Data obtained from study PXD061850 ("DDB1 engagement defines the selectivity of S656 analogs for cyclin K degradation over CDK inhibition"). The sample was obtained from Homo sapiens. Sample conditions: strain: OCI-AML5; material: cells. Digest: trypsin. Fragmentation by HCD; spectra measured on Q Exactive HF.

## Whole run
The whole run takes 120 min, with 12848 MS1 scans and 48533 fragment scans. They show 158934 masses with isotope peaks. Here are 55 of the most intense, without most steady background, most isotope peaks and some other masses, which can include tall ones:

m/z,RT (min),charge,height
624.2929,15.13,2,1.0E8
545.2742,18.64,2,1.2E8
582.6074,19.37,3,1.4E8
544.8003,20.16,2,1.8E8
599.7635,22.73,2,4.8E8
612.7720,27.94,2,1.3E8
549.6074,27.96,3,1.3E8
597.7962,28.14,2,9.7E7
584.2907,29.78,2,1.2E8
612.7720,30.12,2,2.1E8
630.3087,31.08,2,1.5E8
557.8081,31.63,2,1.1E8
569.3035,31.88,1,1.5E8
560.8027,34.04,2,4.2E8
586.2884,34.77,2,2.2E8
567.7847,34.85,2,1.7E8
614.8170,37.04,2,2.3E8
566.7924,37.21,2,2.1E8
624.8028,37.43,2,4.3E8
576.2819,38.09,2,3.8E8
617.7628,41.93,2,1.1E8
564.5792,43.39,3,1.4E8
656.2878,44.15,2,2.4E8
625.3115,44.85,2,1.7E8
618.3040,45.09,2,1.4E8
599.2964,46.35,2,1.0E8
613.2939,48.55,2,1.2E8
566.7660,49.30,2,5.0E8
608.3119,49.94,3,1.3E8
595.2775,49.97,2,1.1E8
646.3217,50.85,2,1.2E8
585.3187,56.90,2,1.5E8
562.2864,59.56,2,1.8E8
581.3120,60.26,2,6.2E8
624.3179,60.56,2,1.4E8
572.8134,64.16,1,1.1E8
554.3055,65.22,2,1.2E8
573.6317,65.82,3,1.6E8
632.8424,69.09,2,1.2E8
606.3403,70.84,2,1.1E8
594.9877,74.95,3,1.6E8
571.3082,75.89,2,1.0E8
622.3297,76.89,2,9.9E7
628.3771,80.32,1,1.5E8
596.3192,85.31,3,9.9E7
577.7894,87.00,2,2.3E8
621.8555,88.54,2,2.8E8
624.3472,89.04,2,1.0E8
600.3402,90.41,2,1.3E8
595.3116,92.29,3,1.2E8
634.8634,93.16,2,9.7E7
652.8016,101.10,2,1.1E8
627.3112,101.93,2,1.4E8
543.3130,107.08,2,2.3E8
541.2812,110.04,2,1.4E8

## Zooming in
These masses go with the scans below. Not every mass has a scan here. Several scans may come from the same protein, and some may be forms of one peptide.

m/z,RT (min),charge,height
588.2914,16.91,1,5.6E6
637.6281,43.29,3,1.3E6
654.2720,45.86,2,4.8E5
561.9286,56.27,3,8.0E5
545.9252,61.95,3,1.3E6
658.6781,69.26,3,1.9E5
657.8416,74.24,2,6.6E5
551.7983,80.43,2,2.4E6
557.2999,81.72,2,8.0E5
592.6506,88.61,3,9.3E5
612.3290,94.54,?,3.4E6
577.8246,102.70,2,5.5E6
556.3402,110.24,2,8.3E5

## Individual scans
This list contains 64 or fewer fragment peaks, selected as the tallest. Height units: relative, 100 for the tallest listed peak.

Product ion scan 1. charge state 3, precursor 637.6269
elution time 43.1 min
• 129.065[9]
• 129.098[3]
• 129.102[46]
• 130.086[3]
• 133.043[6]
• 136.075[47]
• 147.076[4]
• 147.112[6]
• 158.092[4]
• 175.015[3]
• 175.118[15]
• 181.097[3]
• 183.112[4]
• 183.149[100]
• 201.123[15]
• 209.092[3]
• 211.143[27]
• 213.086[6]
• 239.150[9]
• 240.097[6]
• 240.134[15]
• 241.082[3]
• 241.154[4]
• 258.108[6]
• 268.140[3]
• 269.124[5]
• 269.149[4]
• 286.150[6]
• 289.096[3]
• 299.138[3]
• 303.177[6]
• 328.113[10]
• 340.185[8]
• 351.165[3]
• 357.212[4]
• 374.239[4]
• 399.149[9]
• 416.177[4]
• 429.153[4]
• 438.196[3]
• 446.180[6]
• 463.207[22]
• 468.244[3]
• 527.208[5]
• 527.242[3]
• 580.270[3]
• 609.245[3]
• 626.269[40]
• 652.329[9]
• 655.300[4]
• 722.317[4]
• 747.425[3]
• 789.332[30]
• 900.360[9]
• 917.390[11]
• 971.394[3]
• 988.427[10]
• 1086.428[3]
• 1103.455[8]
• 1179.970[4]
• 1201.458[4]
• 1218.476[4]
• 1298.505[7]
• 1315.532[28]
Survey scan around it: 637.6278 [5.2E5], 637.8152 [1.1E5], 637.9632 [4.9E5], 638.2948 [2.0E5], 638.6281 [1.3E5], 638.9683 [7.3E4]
Peak labels:
y(1) +R 175.118
y(2) +Q 303.177
y(3) +C[+57.0215] 463.207
y(4) +Y 626.269
y(5) +Y 789.332
y(6) +Q 917.390
y(7) +A 988.427
y(8) +D 1103.455
y(9) +D 1218.476
y(10) +P 1315.532
y(11)^2+ +K 722.317
b(2) +[+26.0157]-AL 211.143
b(3) +E 340.185
b(4) +Q 468.244
y(1)-NH3 158.092
y(2)-NH3 286.150
y(3)-NH3 446.180
y(4)-NH3 609.245
y(6)-NH3 900.360
y(7)-NH3 971.394
y(8)-NH3 1086.428
y(9)-NH3 1201.458
y(10)-NH3 1298.505
a(2) 183.149
internal PD 213.086
internal EQ-H2O 240.097
internal EQ 258.108
internal C[+57.0215]Q 289.096
internal PDD 328.113
internal PDDA 399.149
internal PDDAQ 527.208
imm C(cam) 133.043
imm Y 136.075
Likeliest peptide: [+26.0157]-ALEQKPDDAQYYC[+57.0215]QR (prob. 90%)
Protein: Protein SGT1 homolog (SUGT1, Q9Y2Z0)

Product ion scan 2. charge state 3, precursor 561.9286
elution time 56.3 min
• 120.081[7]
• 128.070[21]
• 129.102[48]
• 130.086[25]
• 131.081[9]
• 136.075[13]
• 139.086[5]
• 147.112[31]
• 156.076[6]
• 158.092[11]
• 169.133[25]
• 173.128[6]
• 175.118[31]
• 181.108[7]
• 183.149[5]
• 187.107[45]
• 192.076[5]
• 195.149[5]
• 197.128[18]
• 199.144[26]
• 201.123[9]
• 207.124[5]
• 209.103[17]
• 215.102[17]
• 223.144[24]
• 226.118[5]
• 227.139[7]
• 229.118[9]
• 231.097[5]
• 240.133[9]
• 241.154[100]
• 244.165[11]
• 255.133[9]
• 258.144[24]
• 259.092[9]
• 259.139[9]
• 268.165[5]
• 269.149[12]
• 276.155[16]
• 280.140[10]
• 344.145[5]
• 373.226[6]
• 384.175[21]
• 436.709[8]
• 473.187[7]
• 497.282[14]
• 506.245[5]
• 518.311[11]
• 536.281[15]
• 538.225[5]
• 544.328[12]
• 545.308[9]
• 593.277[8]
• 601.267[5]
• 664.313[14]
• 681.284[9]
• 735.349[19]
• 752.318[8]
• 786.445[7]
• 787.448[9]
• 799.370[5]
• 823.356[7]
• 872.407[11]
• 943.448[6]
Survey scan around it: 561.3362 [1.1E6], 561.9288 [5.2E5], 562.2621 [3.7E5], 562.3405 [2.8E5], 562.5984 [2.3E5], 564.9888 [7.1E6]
Peak labels:
y(1) +K 147.112
y(2) +E 276.155
y(4) +TE 506.245
y(5) +S 593.277
y(6) +A 664.313
y(7) +A 735.349
y(8) +H 872.407
y(8)^2+ 436.709
y(9) +A 943.448
y(11)^2+ +EE 601.267
b(2) +[+26.0157]-EL 269.149
b(3) +D 384.175
y(1)-H2O 129.102
y(1)-NH3 130.086
y(2)-H2O 258.144
a(1) 128.070
a(2) 241.154
internal AHA 280.140
internal DVE 344.145
internal DVEE 473.187
Likeliest peptide: [+26.0157]-ELDVEEAHAASTEEK (prob. 90%)
Protein: m7GpppX diphosphatase (DCPS, Q96C86)

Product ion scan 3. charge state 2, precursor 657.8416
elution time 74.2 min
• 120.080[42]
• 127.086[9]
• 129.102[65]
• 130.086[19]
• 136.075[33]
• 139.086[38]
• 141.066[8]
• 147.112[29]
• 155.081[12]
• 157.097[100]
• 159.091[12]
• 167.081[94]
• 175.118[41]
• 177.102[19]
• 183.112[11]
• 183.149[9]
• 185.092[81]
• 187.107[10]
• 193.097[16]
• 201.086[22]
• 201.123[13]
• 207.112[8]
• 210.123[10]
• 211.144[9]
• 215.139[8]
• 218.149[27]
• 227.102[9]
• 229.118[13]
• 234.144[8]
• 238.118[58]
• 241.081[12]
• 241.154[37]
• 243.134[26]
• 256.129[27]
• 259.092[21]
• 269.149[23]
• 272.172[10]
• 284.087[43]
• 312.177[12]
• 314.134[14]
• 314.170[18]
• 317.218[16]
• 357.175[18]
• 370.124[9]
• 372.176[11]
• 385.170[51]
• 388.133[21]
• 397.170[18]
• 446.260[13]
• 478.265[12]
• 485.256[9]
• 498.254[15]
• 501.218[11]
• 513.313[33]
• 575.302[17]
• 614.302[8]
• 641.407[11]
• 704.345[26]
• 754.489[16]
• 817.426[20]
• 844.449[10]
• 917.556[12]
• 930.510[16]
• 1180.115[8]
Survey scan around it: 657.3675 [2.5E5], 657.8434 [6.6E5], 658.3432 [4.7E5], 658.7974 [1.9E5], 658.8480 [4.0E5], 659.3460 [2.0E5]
Peak labels:
y(1) +K 147.112
y(2) +A 218.149
y(3) +V 317.218
y(4) +E 446.260
y(5) +E 575.302
y(6) +E 704.345
y(7) +I 817.426
y(8) +L 930.510
b(2) +[+26.0157]-AS 185.092
b(3) +A 256.129
b(4) +E 385.170
b(5) +L 498.254
y(1)-H2O 129.102
y(1)-NH3 130.086
y(2)-NH3 201.123
b(2)-H2O 167.081
b(3)-H2O 238.118
a(2) 157.097
a(4) 357.175
internal AE 201.086
internal EL-CO 215.139
internal EV 229.118
internal EE-H2O 241.081
internal EL 243.134
internal EE 259.092
internal AEL 314.170
internal EEE-H2O 370.124
internal IEE 372.176
internal EEE 388.133
internal ELIE 485.256
internal IEEE 501.218
Likeliest peptide: [+26.0157]-ASAELIEEEVAK (prob. 90%)
Protein: Histidine--tRNA ligase, cytoplasmic (HARS1, P12081)

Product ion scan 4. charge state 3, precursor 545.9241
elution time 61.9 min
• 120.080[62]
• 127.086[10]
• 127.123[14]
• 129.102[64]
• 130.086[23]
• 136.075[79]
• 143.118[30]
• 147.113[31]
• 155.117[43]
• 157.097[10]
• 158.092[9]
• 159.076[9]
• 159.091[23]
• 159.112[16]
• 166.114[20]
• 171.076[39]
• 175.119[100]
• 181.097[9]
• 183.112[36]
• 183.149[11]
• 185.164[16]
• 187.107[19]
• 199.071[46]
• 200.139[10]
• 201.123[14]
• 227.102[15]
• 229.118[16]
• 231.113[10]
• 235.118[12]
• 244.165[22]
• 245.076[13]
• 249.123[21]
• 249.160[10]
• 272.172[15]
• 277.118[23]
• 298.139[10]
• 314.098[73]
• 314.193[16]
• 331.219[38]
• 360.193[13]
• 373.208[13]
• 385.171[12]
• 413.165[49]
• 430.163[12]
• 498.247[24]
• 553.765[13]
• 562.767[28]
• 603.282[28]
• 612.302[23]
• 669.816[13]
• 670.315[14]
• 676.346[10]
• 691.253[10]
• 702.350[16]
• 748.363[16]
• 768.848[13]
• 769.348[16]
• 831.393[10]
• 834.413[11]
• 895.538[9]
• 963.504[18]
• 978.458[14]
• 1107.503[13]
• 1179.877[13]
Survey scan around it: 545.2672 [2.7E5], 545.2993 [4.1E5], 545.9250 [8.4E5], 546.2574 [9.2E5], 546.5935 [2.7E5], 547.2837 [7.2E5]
Peak labels:
y(1) +R 175.119
y(2) +R 331.219
y(2)^2+ 166.114
y(6)^2+ 360.193
y(8)^2+ +FE 498.247
y(9)^2+ +E 562.767
y(10)^2+ +V 612.302
y(11)^2+ +D 669.816
b(2) +[+26.0157]-VG 183.112
b(3) +D 298.139
b(4) +D 413.165
y(1)-NH3 158.092
y(2)-NH3 314.193
y(5)-NH3 603.282
y(6)-NH3 702.350
y(7)-NH3 831.393
y(8)-NH3 978.458
y(9)-NH3 1107.503
y(9)-H2O^2+ 553.765
a(2) 155.117
a(4) 385.171
imm F 120.080
y(11)^2+ iso1 670.315
Likeliest peptide: [+26.0157]-VGDDVEFEVSSDRR (prob. 75%)
Protein: Cold shock domain-containing protein E1 (CSDE1, O75534), if the peptide is right

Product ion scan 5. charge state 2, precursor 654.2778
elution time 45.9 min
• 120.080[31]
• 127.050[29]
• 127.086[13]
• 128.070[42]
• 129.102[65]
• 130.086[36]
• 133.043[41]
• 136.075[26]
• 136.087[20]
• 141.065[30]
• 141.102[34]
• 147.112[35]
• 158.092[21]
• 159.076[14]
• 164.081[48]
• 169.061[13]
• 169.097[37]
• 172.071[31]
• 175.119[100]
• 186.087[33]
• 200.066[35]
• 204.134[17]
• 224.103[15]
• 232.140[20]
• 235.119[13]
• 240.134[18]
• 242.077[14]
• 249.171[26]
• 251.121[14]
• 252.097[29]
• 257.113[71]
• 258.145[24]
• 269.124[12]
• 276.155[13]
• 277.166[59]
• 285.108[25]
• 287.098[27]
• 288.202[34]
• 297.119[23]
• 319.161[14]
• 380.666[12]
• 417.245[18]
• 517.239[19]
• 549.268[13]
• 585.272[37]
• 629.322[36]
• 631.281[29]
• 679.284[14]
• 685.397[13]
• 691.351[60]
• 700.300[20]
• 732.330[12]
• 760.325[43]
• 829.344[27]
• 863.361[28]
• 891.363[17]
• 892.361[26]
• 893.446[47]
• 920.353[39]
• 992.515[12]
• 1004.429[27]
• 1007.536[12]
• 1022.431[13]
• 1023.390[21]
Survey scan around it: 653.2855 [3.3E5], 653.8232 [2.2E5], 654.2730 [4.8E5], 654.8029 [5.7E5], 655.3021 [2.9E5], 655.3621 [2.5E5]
Peak labels:
y(1) +R 175.119
y(2) +G 232.140
y(5) +SHE 585.272
y(6) +D 700.300
y(7) +Y 863.361
y(8) +C[+57.0215] 1023.390
b(2) +GN 172.071
y(1)-NH3 158.092
imm C(cam) 133.043
imm Y 136.075
Likeliest peptide: GNIC[+57.0215]YDSHEGR (prob. 99%)
Protein: Rap1 GTPase-GDP dissociation stimulator 1 (RAP1GDS1, P52306)

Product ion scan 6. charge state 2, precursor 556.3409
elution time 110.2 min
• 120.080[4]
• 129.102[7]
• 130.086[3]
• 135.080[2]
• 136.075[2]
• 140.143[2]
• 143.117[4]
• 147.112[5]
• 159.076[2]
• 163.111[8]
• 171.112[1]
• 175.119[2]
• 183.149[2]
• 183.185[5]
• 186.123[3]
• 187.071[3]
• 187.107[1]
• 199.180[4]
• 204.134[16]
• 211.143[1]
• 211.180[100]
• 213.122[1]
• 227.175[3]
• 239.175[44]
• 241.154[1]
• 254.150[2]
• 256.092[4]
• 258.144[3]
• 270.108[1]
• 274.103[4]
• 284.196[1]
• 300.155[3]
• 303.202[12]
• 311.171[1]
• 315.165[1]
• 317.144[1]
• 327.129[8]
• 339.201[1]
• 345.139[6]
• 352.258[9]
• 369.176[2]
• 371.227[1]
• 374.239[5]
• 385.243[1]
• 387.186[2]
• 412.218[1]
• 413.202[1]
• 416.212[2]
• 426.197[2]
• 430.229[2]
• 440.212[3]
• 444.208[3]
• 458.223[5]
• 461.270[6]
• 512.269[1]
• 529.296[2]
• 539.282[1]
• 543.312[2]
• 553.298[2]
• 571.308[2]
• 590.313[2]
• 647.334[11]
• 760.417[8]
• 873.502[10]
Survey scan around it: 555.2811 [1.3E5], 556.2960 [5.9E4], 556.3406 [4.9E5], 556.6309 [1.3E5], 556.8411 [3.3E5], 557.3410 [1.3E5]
Peak labels:
y(1) +K 147.112
y(2) +G 204.134
y(3) +V 303.202
y(4) +A 374.239
y(5) +S 461.270
y(6) +E 590.313
y(7) +G 647.334
y(8) +L 760.417
y(9) +L 873.502
b(2) +[+26.0157]-LV 239.175
b(3) +L 352.258
y(1)-H2O 129.102
y(1)-NH3 130.086
y(2)-H2O 186.123
y(2)-NH3 187.107
y(7)-H2O^2+ 315.165
a(2) 211.180
internal LG-CO 143.117
internal SA 159.076
internal LG 171.112
internal GE 187.071
internal LL-CO 199.180
internal LL 227.175
internal GES-H2O 256.092
internal SAV 258.144
internal GES 274.103
internal LLG 284.196
internal LGE 300.155
internal GESA 345.139
internal LGES 387.186
Likeliest peptide: [+26.0157]-LVLLGESAVGK (prob. 85%)
Protein: Ras-related protein Rab-5A (RAB5A, P20339) (or a close relative)

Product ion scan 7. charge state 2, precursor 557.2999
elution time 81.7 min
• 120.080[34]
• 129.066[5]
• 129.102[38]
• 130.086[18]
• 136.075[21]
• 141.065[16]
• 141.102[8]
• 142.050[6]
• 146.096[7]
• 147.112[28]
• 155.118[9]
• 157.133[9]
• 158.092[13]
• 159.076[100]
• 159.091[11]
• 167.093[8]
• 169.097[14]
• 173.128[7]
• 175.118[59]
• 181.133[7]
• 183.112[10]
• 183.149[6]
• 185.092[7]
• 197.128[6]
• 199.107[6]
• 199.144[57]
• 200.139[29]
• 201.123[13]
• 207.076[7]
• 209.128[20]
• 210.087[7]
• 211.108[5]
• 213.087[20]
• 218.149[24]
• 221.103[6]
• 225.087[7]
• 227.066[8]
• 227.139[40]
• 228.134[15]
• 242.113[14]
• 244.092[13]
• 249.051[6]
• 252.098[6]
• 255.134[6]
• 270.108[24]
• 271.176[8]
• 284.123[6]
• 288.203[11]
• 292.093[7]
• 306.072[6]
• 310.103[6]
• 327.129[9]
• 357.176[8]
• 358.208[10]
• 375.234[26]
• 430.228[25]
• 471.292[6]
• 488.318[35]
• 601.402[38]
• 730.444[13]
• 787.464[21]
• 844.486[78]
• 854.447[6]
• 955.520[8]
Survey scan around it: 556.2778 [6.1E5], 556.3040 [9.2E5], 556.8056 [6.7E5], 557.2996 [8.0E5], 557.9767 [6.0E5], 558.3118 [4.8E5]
Peak labels:
y(1) +R 175.118
y(2) +L 288.203
y(3) +S 375.234
y(4) +L 488.318
y(5) +L 601.402
y(6) +E 730.444
y(7) +G 787.464
y(8) +G 844.486
b(1) +[+26.0157]-D 142.050
b(2) +Q 270.108
b(3) +G 327.129
y(1)-NH3 158.092
y(2)-NH3 271.176
y(3)-NH3 358.208
y(4)-NH3 471.292
y(9)-NH3 955.520
b(2)-H2O 252.098
b(3)-NH3 310.103
a(2) 242.113
internal GGE 244.092
internal GGEL 357.176
Likeliest peptide: [+26.0157]-DQGGELLSLR (prob. 90%)
Protein: Histidine--tRNA ligase, cytoplasmic (HARS1, P12081) (or a close relative)

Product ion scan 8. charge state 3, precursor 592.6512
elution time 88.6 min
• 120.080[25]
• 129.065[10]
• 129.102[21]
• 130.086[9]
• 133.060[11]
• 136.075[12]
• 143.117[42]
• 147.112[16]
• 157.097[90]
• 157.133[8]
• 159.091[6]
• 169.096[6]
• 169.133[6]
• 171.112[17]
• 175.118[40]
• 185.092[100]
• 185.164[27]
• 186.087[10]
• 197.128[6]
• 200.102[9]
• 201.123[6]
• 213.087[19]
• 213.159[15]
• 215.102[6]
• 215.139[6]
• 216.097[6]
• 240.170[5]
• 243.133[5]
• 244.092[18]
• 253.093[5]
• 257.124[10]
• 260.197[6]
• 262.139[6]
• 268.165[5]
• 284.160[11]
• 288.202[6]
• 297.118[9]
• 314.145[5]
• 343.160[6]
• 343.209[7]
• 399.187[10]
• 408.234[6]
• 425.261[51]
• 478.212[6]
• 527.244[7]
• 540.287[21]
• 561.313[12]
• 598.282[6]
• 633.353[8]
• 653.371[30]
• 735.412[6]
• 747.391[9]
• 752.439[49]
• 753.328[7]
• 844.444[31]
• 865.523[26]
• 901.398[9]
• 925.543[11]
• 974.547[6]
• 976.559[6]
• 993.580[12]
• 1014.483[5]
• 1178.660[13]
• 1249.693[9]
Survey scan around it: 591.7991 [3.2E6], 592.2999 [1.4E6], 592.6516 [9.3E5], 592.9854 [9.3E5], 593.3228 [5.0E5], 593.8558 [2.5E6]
Peak labels:
y(1) +R 175.118
y(2) +L 288.202
y(3) +H 425.261
y(4) +D 540.287
y(5) +I 653.371
y(6) +V 752.439
y(7) +I 865.523
y(8) +Q 993.580
y(11) +GGA 1178.660
y(12) +A 1249.693
b(2) +[+26.0157]-SA 185.092
b(3) +V 284.160
b(4) +D 399.187
b(5) +Q 527.244
b(6) +A 598.282
y(3)-NH3 408.234
y(6)-NH3 735.412
y(8)-NH3 976.559
a(2) 157.097
internal AG 129.065
internal AV-CO 143.117
internal AV 171.112
internal IV-CO 185.164
internal AGG 186.087
internal QA 200.102
internal IV 213.159
internal VD 215.102
internal DQ-CO 216.097
internal DQ 244.092
internal DH 253.093
internal QAG 257.124
internal QAGG 314.145
internal VDQ 343.160
Likeliest peptide: [+26.0157]-SAVDQAGGAQIVIDHLR (prob. 85%)
Protein: Rap1 GTPase-GDP dissociation stimulator 1 (RAP1GDS1, P52306)

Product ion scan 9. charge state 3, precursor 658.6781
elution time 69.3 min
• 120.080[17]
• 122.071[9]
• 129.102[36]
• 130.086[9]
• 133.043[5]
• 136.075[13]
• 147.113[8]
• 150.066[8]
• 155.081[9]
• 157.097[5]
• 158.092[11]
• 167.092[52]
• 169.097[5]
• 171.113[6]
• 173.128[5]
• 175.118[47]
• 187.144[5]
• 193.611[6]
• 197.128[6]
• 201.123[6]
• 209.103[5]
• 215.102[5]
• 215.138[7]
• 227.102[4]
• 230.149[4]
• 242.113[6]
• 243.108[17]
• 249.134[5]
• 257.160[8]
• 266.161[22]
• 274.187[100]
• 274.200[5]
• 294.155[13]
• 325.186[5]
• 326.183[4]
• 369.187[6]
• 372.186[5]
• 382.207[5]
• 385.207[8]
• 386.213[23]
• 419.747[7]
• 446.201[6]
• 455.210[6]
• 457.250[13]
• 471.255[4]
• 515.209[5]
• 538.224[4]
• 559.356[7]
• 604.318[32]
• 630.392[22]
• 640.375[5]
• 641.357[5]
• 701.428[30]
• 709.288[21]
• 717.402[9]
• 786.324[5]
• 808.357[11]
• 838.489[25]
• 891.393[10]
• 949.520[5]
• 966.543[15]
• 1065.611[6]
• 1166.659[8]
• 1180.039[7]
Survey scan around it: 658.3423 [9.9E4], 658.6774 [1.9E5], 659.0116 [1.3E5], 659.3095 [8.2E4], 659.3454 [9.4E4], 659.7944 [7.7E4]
Peak labels:
y(1) +R 175.118
y(5) 559.356
y(6) +A 630.392
y(7) +A 701.428
y(8) +H 838.489
y(8)^2+ 419.747
y(9) +Q 966.543
y(10) +V 1065.611
y(11) +T 1166.659
b(2) +[+57.0215]-HV 294.155
b(4) +ED 538.224
b(6) +GN 709.288
b(7) +V 808.357
b(8)^2+ +T 455.210
y(1)-NH3 158.092
y(9)-NH3 949.520
b(8)-H2O 891.393
b(8)-H2O^2+ 446.201
a(1) 167.092
a(2) 266.161
internal VT-CO 173.128
internal VT 201.123
internal HA 209.103
internal GNVT 372.186
Likeliest peptide: [+57.0215]-HVEDGNVTVQHAALSALR (prob. 35%); alternatively H[+57.0215]VEDGNVTVQHAALSALR (prob. 35%)
Same sequence; the site is what is uncertain.
Protein: Rap1 GTPase-GDP dissociation stimulator 1 (RAP1GDS1, P52306), if the peptide is right

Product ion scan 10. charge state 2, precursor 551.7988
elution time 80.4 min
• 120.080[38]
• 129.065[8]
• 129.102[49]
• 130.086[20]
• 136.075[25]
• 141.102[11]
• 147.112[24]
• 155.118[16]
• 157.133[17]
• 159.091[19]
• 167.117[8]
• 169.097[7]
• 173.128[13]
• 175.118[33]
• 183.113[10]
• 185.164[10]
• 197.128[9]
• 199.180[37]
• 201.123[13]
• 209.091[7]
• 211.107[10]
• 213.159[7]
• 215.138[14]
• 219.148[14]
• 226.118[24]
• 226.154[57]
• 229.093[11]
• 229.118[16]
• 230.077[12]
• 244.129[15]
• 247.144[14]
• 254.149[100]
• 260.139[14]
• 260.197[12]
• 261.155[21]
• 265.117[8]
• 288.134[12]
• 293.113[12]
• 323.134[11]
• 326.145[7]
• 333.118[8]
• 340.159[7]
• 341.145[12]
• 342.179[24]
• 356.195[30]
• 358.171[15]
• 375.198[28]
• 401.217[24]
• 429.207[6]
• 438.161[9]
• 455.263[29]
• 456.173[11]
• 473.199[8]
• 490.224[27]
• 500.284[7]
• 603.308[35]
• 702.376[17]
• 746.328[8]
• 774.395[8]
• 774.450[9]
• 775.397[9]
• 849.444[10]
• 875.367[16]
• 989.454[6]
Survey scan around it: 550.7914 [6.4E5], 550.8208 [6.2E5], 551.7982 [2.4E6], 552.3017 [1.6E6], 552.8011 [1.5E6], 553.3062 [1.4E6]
Peak labels:
y(1) +K 147.112
y(2) +N 261.155
y(3) +N 375.198
y(4) +D 490.224
y(5) +I 603.308
y(6) +V 702.376
y(7) +F 849.444
b(2) +[+26.0157]-IN 254.149
b(3) +F 401.217
b(4) +V 500.284
y(1)-H2O 129.102
y(1)-NH3 130.086
y(2)-NH3 244.129
y(3)-NH3 358.171
y(4)-NH3 473.199
a(2) 226.154
imm F 120.080
Likeliest peptide: [+26.0157]-INFVIDNNK (prob. 90%)
Protein: Cold shock domain-containing protein E1 (CSDE1, O75534)

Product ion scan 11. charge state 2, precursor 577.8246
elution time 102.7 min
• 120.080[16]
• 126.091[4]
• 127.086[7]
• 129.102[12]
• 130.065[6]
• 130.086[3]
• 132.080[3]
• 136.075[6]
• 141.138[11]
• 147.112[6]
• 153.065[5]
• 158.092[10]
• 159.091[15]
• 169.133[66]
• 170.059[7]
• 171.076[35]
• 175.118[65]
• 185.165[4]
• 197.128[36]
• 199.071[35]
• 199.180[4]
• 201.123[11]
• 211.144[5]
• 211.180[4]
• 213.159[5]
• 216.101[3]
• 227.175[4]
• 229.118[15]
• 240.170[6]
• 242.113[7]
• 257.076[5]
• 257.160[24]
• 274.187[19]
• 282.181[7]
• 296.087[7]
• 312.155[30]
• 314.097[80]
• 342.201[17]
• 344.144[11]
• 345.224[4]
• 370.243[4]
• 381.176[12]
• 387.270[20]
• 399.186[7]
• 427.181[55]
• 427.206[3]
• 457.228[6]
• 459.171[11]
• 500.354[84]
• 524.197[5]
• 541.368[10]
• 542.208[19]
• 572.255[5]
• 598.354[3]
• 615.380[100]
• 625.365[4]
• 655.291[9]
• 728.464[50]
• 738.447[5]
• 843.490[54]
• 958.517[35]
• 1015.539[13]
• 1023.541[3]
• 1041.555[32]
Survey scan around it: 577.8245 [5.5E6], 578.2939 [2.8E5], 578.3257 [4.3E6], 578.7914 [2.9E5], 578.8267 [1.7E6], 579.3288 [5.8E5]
Peak labels: none
Likeliest peptide: none found

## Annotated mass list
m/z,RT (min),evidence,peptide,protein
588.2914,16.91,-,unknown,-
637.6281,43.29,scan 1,[+26.0157]-ALEQKPDDAQYYC[+57.0215]QR,SUGT1
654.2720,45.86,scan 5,GNIC[+57.0215]YDSHEGR,RAP1GDS1
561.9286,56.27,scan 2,[+26.0157]-ELDVEEAHAASTEEK,DCPS
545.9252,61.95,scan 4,[+26.0157]-VGDDVEFEVSSDRR (uncertain),"CSDE1, if the peptide is right"
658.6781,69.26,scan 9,[+57.0215]-HVEDGNVTVQHAALSALR (only a guess),"RAP1GDS1, if the peptide is right"
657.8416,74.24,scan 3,[+26.0157]-ASAELIEEEVAK,HARS1
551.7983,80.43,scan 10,[+26.0157]-INFVIDNNK,CSDE1
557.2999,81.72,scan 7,[+26.0157]-DQGGELLSLR,HARS1 (or a close relative)
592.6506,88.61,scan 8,[+26.0157]-SAVDQAGGAQIVIDHLR,RAP1GDS1
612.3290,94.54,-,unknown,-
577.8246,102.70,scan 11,unknown,-
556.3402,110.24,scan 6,[+26.0157]-LVLLGESAVGK,RAB5A (or a close relative)

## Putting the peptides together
- Scans 3 and 7: 2 peptides of Histidine--tRNA ligase, cytoplasmic (HARS1, P12081). These scans cover residues 26-37 and 119-128 of its 509 residues. 1 of the peptides could also come from a close relative.
- Scans 5 and 8: 2 peptides of Rap1 GTPase-GDP dissociation stimulator 1 (RAP1GDS1, P52306). These scans cover residues 114-141 of its 607 residues. Scan 9 may belong here too.